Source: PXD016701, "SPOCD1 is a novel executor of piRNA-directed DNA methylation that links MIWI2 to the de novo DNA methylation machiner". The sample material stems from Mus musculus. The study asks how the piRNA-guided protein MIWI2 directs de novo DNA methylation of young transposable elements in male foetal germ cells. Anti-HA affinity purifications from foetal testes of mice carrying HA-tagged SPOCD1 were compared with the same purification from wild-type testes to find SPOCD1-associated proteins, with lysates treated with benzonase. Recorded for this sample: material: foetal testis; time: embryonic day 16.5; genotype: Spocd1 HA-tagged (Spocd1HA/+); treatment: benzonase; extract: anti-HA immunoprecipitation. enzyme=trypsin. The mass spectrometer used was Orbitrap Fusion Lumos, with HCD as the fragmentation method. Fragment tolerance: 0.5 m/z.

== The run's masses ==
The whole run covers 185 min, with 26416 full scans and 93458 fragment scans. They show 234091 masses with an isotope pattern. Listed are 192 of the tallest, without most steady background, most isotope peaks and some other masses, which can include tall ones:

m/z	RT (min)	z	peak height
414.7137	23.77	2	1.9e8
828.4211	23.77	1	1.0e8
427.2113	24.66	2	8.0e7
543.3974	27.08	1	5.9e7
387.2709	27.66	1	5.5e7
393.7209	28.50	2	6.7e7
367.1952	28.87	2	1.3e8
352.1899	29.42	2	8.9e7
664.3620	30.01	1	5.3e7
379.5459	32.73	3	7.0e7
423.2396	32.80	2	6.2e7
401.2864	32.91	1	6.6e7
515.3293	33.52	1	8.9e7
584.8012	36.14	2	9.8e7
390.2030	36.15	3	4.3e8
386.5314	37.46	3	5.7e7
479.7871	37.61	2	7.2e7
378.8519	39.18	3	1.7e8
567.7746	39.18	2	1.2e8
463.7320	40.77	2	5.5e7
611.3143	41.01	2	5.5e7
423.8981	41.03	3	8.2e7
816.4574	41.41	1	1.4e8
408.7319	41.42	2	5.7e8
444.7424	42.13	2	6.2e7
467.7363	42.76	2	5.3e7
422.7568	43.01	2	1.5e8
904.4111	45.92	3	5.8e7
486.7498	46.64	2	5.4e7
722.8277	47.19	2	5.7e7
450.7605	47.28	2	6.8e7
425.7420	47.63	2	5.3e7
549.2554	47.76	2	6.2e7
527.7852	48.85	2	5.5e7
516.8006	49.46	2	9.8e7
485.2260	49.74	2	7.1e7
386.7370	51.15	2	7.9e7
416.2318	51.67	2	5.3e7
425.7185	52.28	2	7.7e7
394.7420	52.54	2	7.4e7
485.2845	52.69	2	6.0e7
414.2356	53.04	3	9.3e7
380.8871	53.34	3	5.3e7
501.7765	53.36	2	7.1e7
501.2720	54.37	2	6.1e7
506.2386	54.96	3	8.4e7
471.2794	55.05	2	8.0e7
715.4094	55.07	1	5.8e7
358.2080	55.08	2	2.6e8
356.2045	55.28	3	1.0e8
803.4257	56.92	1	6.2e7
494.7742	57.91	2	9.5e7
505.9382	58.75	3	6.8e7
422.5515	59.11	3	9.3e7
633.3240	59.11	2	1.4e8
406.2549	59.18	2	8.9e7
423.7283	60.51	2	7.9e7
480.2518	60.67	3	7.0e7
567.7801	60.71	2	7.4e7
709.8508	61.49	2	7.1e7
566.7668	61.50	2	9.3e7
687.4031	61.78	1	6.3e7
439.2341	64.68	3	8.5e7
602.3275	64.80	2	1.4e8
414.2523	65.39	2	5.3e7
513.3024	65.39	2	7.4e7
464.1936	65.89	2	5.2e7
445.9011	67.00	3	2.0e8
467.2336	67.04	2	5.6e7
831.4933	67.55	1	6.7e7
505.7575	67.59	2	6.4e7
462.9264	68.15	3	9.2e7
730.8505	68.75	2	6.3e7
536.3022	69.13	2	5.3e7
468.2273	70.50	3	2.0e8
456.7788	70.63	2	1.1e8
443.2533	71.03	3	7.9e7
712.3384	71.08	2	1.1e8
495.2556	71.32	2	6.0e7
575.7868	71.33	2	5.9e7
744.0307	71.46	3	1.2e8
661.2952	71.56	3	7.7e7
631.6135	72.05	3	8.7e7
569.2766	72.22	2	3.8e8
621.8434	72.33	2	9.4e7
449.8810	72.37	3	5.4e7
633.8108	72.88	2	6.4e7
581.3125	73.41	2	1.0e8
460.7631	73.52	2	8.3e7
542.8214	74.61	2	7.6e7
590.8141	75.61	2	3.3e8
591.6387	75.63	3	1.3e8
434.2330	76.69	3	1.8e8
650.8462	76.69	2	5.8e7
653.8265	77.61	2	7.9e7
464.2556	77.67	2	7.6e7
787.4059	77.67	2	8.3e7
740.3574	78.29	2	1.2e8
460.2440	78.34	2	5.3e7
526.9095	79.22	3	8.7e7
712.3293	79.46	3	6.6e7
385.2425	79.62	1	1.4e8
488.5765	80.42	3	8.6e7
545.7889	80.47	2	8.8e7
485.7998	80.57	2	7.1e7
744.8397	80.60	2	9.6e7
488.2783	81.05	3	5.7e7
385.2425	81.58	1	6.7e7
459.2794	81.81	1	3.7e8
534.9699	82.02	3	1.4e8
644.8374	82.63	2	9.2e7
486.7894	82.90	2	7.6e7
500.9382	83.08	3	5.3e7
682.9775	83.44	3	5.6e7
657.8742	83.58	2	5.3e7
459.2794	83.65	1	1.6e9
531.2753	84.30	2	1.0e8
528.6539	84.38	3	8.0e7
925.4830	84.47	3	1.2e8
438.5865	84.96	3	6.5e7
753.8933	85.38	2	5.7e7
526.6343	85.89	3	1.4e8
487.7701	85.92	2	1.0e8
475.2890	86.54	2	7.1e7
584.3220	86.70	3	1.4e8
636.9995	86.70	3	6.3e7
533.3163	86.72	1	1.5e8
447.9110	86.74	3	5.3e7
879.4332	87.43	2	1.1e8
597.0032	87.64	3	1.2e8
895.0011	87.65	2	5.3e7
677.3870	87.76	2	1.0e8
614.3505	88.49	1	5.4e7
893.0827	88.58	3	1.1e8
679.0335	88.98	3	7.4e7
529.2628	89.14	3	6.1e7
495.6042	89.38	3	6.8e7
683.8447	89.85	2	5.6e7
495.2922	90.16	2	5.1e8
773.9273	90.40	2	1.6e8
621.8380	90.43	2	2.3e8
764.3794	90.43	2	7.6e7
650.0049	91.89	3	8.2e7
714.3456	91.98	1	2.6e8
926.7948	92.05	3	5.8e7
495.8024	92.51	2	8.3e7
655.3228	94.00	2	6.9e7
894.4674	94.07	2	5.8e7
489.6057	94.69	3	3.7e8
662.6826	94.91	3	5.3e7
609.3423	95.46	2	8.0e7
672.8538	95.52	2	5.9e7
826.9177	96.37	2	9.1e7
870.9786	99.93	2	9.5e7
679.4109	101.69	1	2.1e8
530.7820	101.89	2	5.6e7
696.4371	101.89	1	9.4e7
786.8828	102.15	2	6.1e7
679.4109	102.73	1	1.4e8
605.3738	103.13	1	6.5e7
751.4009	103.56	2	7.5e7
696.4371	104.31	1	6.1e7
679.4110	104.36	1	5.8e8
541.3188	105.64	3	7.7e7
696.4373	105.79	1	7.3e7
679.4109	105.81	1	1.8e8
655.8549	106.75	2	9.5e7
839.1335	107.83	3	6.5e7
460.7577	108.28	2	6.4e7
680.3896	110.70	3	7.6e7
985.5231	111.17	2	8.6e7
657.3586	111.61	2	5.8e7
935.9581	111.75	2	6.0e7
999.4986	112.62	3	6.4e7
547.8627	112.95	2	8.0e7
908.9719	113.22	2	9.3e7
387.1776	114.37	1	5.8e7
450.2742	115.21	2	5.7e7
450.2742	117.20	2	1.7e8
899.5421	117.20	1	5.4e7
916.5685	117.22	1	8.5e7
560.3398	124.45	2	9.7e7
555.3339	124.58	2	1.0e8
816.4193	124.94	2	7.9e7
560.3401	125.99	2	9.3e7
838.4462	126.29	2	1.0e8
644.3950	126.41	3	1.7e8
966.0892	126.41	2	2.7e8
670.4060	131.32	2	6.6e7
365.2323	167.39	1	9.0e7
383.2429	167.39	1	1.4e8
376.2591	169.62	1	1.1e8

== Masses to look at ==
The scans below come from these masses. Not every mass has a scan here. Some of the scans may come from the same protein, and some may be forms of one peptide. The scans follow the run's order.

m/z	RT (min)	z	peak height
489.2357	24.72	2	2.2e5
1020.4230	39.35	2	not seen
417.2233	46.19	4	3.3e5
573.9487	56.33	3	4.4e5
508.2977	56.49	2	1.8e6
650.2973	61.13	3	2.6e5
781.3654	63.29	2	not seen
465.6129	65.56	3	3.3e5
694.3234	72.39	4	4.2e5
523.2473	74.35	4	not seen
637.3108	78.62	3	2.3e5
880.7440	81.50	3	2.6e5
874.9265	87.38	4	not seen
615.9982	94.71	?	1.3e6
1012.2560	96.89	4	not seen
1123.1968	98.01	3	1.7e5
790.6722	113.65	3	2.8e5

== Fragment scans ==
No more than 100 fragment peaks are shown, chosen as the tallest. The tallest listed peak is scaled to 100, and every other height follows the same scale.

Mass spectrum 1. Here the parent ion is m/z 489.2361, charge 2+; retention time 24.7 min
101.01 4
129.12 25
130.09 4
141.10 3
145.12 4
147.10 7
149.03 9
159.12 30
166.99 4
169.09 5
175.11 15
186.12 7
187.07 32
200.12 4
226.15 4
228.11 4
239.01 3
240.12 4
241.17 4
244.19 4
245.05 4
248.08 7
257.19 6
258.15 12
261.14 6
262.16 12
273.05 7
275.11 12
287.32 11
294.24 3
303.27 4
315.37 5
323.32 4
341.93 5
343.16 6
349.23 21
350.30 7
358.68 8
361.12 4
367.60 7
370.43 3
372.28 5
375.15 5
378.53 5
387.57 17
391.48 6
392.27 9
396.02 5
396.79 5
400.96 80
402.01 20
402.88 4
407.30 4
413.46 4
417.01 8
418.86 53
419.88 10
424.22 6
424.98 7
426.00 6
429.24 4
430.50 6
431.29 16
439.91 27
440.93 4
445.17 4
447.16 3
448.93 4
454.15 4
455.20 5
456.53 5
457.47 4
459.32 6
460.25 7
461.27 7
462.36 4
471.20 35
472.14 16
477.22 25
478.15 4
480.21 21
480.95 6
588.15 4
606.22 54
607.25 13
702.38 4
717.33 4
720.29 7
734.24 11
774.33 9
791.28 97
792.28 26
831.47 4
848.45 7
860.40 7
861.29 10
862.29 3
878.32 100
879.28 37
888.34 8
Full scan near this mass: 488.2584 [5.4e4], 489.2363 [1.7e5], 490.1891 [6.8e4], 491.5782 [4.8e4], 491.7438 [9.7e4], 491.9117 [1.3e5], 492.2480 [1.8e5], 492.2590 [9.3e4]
Candidates:
1) VSGQEQSSR | confident, 99%
Fragment matches:
159.12 → a2
169.09 → b2-18
175.11 → y1
187.07 → b2
226.15 → b3-18
262.16 → y2
349.23 → y3
350.30 → y3 M+1
439.91 → y8^2
477.22 → y4
478.15 → y4 M+1
480.21 → prec-18^2
606.22 → y5
607.25 → y5 M+1
717.33 → y6-17
734.24 → y6
774.33 → y7-17
791.28 → y7
792.28 → y7 M+1
860.40 → y8-18
861.29 → y8-17
862.29 → y8-17 M+1
878.32 → y8
879.28 → y8 M+1

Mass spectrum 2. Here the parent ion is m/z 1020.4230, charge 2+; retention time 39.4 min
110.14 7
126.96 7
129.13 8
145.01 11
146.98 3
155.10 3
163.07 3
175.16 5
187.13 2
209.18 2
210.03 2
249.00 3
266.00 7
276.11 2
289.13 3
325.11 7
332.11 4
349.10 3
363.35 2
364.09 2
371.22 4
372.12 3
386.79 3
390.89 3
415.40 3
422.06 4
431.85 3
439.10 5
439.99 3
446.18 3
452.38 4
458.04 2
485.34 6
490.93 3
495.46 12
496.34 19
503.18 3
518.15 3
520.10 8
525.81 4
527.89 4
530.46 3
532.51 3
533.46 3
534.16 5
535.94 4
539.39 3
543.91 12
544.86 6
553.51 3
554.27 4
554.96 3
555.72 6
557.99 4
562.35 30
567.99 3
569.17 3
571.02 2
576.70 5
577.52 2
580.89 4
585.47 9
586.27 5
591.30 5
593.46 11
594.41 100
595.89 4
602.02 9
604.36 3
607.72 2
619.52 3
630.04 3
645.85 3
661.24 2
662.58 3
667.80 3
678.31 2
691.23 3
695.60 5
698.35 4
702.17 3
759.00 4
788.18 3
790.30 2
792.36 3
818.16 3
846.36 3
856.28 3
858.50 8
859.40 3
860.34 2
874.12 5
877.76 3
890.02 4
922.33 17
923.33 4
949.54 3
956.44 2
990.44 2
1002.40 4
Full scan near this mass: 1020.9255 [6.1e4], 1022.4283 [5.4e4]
Candidates: not identified

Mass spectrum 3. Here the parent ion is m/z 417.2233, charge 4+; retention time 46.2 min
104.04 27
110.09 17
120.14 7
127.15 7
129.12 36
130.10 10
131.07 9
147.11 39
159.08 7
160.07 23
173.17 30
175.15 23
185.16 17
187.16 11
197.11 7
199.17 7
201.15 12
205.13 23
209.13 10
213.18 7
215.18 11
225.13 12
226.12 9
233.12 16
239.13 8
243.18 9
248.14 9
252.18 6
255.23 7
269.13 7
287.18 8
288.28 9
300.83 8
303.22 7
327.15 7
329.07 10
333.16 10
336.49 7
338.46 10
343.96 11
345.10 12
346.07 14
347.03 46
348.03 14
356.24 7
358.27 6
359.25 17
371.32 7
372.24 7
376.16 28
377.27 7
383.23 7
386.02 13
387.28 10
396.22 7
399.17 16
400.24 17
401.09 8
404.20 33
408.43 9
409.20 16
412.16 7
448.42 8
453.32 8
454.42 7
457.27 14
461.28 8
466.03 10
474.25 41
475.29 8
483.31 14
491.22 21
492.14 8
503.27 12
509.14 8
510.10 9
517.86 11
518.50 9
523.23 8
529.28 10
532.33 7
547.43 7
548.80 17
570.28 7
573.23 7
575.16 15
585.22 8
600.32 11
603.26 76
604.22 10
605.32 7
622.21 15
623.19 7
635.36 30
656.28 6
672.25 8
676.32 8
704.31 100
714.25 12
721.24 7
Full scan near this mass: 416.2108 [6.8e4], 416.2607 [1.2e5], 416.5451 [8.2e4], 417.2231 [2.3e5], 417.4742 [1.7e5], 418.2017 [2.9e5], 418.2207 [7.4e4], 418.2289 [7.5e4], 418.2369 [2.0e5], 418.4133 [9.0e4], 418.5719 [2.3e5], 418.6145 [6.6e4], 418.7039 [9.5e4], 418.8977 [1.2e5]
Candidates:
1) NKLTIMHSHIN[+0.9840]GATK | confident, 98%
Fragment matches:
104.04 → immonium M
110.09 → immonium H
129.12 → y1-18
147.11 → y1
215.18 → a2
225.13 → b2-18
243.18 → b2
248.14 → y2
356.24 → b3
358.27 → y4-18
371.32 → y7^2
376.16 → y4
377.27 → y4 M+1
404.20 → y11^3
457.27 → b4
483.31 → y9^2
491.22 → y5
492.14 → y5 M+1
548.80 → y10^2
570.28 → b5

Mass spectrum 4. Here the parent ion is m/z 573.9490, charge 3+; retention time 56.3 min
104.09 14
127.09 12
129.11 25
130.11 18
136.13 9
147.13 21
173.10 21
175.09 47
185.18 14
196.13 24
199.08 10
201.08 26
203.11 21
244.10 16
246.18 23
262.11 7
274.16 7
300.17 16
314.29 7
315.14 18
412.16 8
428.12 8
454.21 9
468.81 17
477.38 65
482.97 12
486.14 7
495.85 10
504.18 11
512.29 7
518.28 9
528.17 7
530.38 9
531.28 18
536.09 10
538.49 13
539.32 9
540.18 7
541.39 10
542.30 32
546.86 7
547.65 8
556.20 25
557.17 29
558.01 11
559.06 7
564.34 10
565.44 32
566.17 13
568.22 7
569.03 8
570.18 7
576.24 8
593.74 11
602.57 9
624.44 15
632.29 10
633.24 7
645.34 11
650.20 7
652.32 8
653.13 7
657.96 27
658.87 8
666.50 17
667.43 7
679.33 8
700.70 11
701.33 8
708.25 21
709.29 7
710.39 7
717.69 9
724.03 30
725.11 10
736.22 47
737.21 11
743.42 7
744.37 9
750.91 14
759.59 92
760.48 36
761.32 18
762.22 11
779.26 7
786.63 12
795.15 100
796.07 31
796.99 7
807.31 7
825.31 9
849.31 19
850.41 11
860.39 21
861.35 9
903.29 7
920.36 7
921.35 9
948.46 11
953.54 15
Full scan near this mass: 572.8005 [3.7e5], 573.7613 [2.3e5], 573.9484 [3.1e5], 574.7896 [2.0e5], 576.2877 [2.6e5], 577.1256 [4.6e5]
Candidates:
1) MAADQQSKVEQEISR | confident, 99%
Fragment matches:
175.09 → y1
203.11 → b2
244.10 → y2-18
262.11 → y2
274.16 → b3
504.18 → y4
538.49 → y9^2
602.57 → y10^2
632.29 → y5
645.34 → b6
666.50 → y11^2
724.03 → y12^2
743.42 → y6-18
744.37 → y6-17
759.59 → y13^2
761.32 → y6
762.22 → y6 M+1
795.15 → y14^2
860.39 → y7 or b8

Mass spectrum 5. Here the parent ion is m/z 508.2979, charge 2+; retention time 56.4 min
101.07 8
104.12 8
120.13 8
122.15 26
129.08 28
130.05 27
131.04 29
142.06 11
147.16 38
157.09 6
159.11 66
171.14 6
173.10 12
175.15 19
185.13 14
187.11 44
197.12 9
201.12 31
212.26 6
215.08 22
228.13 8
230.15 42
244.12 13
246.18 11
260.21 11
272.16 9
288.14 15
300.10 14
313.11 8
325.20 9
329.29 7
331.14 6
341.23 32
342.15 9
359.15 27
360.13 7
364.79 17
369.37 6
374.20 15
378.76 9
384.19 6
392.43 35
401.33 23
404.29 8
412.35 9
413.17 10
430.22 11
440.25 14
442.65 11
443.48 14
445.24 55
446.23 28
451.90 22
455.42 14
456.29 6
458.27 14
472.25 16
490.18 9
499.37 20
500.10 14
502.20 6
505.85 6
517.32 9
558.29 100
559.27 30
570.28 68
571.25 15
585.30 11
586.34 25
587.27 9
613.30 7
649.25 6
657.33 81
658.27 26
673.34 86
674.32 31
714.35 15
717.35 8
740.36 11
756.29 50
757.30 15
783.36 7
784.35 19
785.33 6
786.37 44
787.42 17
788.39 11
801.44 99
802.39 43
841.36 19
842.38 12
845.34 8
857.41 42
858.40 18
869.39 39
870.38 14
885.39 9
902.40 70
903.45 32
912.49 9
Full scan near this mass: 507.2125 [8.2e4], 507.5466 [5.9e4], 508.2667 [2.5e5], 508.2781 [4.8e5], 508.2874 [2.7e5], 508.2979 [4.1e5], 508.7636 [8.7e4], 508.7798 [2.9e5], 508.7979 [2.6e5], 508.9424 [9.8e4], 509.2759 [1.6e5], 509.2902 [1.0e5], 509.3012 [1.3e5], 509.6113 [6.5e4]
Candidates:
1) ITQSNAILR | probable, 90%
Fragment matches:
157.09 → y1-18
175.15 → y1
187.11 → a2
197.12 → b2-18
215.08 → b2
288.14 → y2
325.20 → b3-18
384.19 → y3-17
401.33 → y3
413.17 → b4-17
430.22 → b4
451.90 → y8^2
472.25 → y4
499.37 → prec-18^2
586.34 → y5
587.27 → y5 M+1
673.34 → y6
674.32 → y6 M+1
783.36 → y7-18
801.44 → y7
802.39 → y7 M+1
841.36 → b8
842.38 → b8 M+1
902.40 → y8
903.45 → y8 M+1

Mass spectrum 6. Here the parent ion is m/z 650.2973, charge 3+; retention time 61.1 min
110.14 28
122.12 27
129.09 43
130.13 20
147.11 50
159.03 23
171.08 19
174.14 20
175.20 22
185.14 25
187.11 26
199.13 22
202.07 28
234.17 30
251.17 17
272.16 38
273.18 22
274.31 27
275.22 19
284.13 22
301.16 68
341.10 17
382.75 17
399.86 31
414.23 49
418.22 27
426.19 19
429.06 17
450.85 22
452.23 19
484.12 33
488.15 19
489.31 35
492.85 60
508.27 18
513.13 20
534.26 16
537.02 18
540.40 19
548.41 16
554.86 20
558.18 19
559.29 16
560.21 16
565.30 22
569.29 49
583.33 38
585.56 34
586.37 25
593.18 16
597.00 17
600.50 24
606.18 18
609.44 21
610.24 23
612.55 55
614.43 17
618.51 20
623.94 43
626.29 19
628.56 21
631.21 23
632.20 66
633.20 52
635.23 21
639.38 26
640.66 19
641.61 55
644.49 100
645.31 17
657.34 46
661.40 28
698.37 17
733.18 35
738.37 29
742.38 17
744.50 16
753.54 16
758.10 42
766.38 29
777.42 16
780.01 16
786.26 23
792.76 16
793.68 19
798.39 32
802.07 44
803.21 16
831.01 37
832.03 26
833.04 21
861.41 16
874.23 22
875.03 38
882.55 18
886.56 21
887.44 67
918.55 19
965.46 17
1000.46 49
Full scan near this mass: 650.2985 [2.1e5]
Candidates:
1) NSSGKNDFDWHQDALSK | confident, 99%
Fragment matches:
110.14 → immonium H
129.09 → y1-18
147.11 → y1
159.03 → immonium W
174.14 → a2 or y3^2
202.07 → b2
234.17 → y2
399.86 → y7^2
418.22 → y4
492.85 → y8^2 or y12^3
583.33 → y15^3
612.55 → y16^3
623.94 → y10^2
644.49 → prec-18^3
661.40 → y6
738.37 → y12^2
766.38 → b13^2
798.39 → y7
802.07 → b14^2
831.01 → y14^2
965.46 → b9

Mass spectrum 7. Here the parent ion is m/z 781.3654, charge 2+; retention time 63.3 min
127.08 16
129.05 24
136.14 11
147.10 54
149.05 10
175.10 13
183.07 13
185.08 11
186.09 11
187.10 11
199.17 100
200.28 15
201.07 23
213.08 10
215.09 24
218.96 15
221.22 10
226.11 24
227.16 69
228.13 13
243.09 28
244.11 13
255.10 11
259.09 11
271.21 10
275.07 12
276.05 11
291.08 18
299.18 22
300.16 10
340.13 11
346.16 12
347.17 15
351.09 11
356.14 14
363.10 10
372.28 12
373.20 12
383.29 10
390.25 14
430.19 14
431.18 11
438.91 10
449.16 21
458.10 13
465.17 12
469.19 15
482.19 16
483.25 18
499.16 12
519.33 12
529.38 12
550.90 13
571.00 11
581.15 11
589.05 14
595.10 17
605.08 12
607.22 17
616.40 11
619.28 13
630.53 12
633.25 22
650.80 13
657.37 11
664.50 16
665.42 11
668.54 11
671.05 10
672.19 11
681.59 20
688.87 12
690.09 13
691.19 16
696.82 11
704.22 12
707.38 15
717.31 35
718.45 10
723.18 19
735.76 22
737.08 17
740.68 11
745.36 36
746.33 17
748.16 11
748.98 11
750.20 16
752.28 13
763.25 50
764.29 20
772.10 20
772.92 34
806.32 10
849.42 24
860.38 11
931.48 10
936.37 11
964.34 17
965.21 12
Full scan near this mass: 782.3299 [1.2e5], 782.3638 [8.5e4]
Candidates:
1) LIIEEDTDNENEK | confident, 99%
Fragment matches:
129.05 → y1-18
147.10 → y1
199.17 → a2
227.16 → b2
340.13 → b3
390.25 → y3
469.19 → b4
519.33 → y4
633.25 → y5
748.16 → y6
849.42 → y7
964.34 → y8
965.21 → y8 M+1

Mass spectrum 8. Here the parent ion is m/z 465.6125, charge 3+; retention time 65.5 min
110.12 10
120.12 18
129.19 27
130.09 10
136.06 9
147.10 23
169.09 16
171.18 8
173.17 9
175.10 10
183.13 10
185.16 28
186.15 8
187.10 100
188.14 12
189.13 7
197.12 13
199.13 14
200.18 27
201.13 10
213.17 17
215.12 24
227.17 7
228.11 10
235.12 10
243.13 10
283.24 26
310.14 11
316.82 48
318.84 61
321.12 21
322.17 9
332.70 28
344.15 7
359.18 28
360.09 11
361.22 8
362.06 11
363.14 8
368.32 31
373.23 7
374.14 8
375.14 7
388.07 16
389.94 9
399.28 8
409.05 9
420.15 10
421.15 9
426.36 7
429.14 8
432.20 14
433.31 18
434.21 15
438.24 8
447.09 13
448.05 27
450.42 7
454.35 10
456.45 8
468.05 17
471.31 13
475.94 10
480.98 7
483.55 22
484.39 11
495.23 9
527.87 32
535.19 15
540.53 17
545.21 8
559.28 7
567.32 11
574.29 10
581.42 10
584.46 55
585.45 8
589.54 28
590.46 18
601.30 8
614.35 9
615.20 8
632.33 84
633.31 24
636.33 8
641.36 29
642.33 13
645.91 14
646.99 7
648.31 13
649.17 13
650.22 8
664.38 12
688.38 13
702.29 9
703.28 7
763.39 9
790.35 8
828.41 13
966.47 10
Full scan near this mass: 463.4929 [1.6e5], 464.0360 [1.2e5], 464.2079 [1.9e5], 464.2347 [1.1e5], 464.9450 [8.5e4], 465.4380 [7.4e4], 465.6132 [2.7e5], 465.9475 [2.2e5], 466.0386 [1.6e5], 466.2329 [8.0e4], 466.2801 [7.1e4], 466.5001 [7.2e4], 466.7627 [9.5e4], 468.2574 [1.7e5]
Candidates:
1) VPLKEPVPTISSK | confident, 99%
Fragment matches:
147.10 → y1
169.09 → a2
197.12 → b2
310.14 → b3
316.82 → y6^2
321.12 → y3
332.70 → b6^2
373.23 → b7-18^2
438.24 → b4
535.19 → y5
567.32 → b5
581.42 → b11^2
632.33 → y6
633.31 → y6 M+1
648.31 → y12^2
664.38 → b6
763.39 → b7
828.41 → y8

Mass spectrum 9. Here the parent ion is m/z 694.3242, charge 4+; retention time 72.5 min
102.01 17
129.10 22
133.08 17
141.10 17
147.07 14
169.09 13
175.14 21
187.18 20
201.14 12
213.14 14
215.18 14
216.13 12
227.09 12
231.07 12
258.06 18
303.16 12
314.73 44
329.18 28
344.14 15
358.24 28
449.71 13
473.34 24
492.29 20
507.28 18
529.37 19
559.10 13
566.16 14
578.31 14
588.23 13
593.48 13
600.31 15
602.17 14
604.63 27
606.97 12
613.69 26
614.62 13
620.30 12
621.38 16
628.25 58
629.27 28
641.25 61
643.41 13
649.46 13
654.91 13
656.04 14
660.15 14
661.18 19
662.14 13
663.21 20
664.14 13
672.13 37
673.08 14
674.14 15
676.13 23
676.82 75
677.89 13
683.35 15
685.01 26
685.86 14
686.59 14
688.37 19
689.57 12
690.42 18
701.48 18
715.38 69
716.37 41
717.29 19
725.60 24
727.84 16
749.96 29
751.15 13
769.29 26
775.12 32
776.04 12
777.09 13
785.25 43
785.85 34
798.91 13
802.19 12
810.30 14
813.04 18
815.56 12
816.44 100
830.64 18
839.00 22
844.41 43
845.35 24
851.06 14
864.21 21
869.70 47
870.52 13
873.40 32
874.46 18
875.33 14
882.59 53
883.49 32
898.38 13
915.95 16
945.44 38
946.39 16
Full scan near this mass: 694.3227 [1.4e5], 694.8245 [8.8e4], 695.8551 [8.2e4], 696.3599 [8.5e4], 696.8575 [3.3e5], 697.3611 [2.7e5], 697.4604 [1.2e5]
Candidates:
1) APC[+57.0215]PDRNSLSQVEDMETESPEVKR | confident, 99%
Fragment matches:
141.10 → a2
169.09 → b2
175.14 → y1
303.16 → y2
314.73 → y5^2
329.18 → b3
449.71 → b8^2
628.25 → y5
629.27 → y5 M+1
715.38 → y6
716.37 → y6 M+1
727.84 → b13^2
775.12 → y13^2
785.25 → b14^2
839.00 → y14^2
844.41 → y7
845.35 → y7 M+1
851.06 → b15^2
869.70 → y22^3
882.59 → y15^2
898.38 → b8
945.44 → y8
946.39 → y8 M+1

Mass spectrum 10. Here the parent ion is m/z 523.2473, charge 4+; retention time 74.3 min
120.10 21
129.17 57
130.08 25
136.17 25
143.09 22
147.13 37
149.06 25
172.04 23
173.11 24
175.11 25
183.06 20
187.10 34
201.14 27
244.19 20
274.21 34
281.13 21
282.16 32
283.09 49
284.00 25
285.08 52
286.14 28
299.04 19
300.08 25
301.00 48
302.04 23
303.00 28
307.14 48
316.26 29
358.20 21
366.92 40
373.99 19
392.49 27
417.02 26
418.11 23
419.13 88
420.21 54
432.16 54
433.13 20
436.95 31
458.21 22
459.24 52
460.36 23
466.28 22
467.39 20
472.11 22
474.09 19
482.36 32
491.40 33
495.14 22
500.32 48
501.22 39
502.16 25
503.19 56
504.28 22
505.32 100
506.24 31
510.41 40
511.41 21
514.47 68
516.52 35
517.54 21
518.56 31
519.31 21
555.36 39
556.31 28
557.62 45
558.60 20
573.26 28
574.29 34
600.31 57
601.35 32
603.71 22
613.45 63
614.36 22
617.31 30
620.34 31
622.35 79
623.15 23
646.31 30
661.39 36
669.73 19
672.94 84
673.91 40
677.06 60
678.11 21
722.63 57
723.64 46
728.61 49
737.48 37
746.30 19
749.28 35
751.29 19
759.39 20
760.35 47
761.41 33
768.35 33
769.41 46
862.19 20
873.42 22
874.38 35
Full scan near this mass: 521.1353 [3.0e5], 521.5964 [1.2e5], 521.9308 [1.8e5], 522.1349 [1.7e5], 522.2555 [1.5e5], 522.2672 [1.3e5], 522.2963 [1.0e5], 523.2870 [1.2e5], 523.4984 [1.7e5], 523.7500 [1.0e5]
Candidates:
1) KTSDANETEDHLESLIC[+57.0215]K | confident, 99%
Fragment matches:
147.13 → y1
307.14 → y2
432.16 → b4
433.13 → b4 M+1
503.19 → b5
504.28 → b5 M+1
557.62 → y9^2 or b15^3
617.31 → b6
620.34 → y5
622.35 → y10^2
672.94 → y11^2
737.48 → y12^2
746.30 → b7
749.28 → y6

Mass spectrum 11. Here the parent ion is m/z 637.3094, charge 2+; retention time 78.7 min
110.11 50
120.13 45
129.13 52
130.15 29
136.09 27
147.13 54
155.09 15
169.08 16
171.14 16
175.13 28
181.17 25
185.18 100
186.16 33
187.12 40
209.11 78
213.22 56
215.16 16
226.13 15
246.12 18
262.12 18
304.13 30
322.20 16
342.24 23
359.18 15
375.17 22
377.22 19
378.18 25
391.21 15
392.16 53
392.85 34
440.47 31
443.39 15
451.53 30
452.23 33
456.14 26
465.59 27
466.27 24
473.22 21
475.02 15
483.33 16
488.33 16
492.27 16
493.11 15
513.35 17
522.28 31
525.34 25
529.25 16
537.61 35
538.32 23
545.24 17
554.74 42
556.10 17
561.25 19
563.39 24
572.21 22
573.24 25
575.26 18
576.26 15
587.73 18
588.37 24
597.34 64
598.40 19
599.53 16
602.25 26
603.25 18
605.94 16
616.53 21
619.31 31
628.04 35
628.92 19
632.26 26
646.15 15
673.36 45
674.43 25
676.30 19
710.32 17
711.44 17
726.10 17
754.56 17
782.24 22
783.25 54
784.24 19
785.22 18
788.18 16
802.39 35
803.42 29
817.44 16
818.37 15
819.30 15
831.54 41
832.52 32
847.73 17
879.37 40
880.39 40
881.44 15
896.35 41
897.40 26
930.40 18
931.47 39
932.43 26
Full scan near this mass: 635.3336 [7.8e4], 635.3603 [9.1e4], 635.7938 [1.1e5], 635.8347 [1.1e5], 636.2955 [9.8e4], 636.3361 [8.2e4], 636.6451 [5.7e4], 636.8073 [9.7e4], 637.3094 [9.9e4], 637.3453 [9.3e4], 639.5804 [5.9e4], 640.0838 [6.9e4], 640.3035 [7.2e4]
Candidates:
1) HALC[+57.0215]DIADMVK with an M+1 precursor | confident, 99%
Fragment matches:
129.13 → y1-18
147.13 → y1
181.17 → a2
209.11 → b2
246.12 → y2
304.13 → b3-18
322.20 → b3
359.18 → y3-18
377.22 → y3
492.27 → y4
563.39 → y5
597.34 → b5
598.40 → b5 M+1
628.04 → prec-18^2
676.30 → y6
710.32 → b6
896.35 → b8
897.40 → b8 M+1

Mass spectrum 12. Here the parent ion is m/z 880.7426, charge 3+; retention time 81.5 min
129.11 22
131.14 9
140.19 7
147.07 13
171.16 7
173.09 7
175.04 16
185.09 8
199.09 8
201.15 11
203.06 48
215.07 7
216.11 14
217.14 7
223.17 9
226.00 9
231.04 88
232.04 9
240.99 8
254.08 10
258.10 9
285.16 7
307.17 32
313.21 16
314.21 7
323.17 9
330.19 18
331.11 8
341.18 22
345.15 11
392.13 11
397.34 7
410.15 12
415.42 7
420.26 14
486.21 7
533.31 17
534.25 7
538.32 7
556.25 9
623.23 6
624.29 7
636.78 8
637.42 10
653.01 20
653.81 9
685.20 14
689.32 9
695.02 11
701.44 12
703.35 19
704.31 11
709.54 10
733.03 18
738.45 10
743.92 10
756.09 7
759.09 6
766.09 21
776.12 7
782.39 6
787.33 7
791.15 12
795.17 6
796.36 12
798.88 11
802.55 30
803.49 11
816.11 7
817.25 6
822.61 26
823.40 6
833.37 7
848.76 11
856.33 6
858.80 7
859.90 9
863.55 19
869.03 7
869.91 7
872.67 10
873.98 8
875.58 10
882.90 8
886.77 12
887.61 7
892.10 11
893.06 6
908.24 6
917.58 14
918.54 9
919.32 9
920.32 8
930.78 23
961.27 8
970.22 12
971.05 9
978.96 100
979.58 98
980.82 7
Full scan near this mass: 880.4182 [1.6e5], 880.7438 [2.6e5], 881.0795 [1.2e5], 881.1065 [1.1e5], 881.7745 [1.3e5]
Candidates:
1) TEVTDSSSDDSKPTSADDVGILIC[+57.0215]K | confident, 99%
Fragment matches:
129.11 → y1-18
147.07 → y1
203.06 → a2
231.04 → b2
307.17 → y2
330.19 → b3
420.26 → y3
533.31 → y4
534.25 → y4 M+1
695.02 → y13^2
703.35 → y6
704.31 → y6 M+1
759.09 → y14^2
802.55 → y7
803.49 → y7 M+1
859.90 → y16^2
917.58 → y8
918.54 → y8 M+1

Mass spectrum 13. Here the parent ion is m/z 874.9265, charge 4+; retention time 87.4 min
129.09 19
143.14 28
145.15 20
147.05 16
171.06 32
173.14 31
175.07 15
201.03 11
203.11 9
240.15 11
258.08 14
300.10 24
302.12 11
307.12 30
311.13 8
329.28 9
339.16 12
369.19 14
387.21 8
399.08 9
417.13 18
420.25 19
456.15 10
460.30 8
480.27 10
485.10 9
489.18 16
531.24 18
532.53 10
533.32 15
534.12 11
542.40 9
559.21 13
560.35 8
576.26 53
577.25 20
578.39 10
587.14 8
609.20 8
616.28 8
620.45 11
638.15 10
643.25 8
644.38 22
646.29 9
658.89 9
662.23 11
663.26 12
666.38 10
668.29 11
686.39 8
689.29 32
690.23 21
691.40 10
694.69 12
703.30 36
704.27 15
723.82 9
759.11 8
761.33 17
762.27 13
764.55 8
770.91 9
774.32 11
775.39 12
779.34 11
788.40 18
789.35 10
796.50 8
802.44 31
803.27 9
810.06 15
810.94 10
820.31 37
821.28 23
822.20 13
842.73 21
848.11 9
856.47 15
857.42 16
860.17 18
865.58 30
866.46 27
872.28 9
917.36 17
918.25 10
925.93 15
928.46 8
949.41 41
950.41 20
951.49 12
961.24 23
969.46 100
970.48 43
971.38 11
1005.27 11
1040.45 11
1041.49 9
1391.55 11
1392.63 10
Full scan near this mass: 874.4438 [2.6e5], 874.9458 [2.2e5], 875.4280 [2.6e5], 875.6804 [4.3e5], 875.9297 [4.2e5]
Relative to scan 12, the neutral mass is about 856.47 Da heavier. Shared peaks include that scan's y1, y2, y3, y4, y6, y7 and y16^2.
Candidates:
1) GLELSQTKTEVTDSSSDDSKPTSADDVGILIC[+57.0215]K | confident, 98%
Fragment matches:
129.09 → y1-18
143.14 → a2
147.05 → y1
171.06 → b2
300.10 → b3
307.12 → y2
420.25 → y3
533.32 → y4
644.38 → b12^2
646.29 → y5 or y12^2
686.39 → y6-17
703.30 → y6
704.27 → y6 M+1
802.44 → y7
803.27 → y7 M+1
857.42 → b8
860.17 → y16^2
917.36 → y17^2 or y8

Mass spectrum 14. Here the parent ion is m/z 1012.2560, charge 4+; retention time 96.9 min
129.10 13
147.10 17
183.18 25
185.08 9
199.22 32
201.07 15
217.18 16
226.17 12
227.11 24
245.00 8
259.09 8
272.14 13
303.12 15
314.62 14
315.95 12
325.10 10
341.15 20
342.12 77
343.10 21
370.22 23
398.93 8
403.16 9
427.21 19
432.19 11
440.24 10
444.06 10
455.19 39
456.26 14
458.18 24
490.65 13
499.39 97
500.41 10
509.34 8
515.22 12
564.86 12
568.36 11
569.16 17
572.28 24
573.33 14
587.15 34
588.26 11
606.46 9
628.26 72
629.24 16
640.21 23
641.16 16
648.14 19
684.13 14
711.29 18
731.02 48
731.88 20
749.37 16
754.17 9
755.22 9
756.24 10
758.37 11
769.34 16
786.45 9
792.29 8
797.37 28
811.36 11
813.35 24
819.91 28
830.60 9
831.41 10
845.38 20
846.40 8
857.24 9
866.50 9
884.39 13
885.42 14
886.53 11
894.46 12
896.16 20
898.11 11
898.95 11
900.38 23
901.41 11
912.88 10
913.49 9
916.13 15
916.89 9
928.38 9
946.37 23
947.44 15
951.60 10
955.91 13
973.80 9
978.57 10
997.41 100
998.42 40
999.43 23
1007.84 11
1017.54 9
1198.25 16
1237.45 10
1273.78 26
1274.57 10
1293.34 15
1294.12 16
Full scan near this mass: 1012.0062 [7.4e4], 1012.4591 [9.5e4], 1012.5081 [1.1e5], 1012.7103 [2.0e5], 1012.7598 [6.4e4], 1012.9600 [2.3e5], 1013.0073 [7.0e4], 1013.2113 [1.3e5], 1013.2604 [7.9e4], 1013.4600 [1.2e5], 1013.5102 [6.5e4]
Candidates: not identified

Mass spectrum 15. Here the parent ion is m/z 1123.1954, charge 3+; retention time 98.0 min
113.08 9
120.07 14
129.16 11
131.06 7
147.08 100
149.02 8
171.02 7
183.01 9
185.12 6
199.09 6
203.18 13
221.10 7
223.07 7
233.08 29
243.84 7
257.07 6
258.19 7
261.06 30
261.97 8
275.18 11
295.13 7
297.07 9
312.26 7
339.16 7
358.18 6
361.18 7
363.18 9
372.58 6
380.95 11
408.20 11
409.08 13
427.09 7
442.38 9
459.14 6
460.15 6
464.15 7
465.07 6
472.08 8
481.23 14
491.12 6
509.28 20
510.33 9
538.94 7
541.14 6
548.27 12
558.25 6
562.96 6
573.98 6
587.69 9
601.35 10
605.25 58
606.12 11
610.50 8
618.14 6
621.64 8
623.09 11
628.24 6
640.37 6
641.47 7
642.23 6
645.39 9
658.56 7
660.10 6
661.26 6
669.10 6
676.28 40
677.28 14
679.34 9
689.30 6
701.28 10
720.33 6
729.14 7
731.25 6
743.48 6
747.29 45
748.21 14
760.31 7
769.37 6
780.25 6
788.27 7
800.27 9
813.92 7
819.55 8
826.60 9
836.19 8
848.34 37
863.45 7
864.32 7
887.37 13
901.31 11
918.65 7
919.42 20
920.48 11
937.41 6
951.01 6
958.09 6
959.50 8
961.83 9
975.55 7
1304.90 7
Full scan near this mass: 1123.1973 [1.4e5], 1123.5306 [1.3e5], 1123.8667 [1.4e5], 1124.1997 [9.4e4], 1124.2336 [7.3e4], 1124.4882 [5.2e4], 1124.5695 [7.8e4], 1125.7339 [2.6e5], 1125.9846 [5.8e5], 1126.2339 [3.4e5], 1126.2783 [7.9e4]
Candidates:
1) FLFTPLSTSATAASSSSNSSSTTTNATAAGSGEQK | probable, 90%
Fragment matches:
120.07 → immonium F
129.16 → y1-18 or y2-18^2
147.08 → y1
233.08 → a2
261.06 → b2
275.18 → y2
408.20 → b3
481.23 → a4
509.28 → b4
510.33 → b4 M+1
548.27 → y5
605.25 → y6
606.12 → y6 M+1
676.28 → y7
677.28 → y7 M+1
701.28 → b6-18
747.29 → y8
748.21 → y8 M+1
848.34 → y9
901.31 → y10-18
919.42 → y10
920.48 → y10 M+1

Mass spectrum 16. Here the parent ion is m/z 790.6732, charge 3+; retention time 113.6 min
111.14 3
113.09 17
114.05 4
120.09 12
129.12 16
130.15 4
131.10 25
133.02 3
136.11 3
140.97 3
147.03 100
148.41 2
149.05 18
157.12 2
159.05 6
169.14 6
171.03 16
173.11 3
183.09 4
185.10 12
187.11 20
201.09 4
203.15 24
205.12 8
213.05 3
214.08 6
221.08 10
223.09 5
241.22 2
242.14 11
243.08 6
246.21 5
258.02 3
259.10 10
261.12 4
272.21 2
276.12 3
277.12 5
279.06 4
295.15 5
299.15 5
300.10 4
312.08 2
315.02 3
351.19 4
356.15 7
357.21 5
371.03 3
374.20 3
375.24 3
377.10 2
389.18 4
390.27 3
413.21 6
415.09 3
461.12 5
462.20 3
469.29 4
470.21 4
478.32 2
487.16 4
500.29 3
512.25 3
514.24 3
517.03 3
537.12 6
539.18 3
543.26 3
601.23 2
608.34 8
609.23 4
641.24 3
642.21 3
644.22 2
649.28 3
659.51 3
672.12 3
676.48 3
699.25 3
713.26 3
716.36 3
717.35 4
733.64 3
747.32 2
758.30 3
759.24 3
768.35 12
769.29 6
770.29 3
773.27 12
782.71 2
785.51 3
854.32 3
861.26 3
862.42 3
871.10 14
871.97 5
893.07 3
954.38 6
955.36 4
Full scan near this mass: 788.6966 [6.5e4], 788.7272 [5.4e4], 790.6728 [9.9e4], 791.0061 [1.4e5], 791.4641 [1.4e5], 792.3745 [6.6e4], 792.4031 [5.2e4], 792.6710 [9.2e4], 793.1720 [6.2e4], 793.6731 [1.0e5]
Candidates:
1) [+42.0106]-AGAGGGGC[+57.0215]PAGGNDFQWC[+57.0215]FSQVK | confident, 99%
Fragment matches:
120.09 → immonium F
129.12 → y1-18
147.03 → y1
159.05 → immonium W
171.03 → b2
214.08 → a3
242.14 → b3
246.21 → y2
299.15 → b4
356.15 → b5
374.20 → y3
413.21 → b6
608.34 → y5
609.23 → y5 M+1
768.35 → y6
769.29 → y6 M+1
871.10 → y15^2
954.38 → y7

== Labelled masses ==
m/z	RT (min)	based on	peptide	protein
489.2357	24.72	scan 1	VSGQEQSSR	Angel2
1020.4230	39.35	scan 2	unknown	-
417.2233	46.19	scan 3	NKLTIMHSHIN[+0.9840]GATK	Trim25
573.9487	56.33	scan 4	MAADQQSKVEQEISR	Tshz2
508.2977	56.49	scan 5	ITQSNAILR	-
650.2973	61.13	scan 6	NSSGKNDFDWHQDALSK	Tshz2
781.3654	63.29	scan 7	LIIEEDTDNENEK	Bptf
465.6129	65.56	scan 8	VPLKEPVPTISSK	Tshz2
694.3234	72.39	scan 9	APC[+57.0215]PDRNSLSQVEDMETESPEVKR	Bptf
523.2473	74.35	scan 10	KTSDANETEDHLESLIC[+57.0215]K	Ncbp1
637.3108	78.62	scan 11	HALC[+57.0215]DIADMVK with an M+1 precursor	Tshz2
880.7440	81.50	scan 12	TEVTDSSSDDSKPTSADDVGILIC[+57.0215]K	Bptf
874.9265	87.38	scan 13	GLELSQTKTEVTDSSSDDSKPTSADDVGILIC[+57.0215]K	Bptf
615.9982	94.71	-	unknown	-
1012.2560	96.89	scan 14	unknown	-
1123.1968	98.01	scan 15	FLFTPLSTSATAASSSSNSSSTTTNATAAGSGEQK	Bptf
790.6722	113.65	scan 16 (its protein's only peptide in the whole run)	[+42.0106]-AGAGGGGC[+57.0215]PAGGNDFQWC[+57.0215]FSQVK	Ppp2r2d (rests on one peptide)

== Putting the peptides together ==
- Scans 4, 6, 8 and 11: 4 peptides of Teashirt homolog 2 (Tshz2, Q68FE9). These scans cover residues 160-176, 304-316, 786-796 and 955-969 of its 1030 residues.
- Scans 7, 9, 12, 13 and 15: 5 peptides of Bromodomain PHD finger transcription factor (Bptf, A2A654). These scans cover residues 489-501, 1328-1360, 1647-1670 and 2336-2370 of its 3036 residues.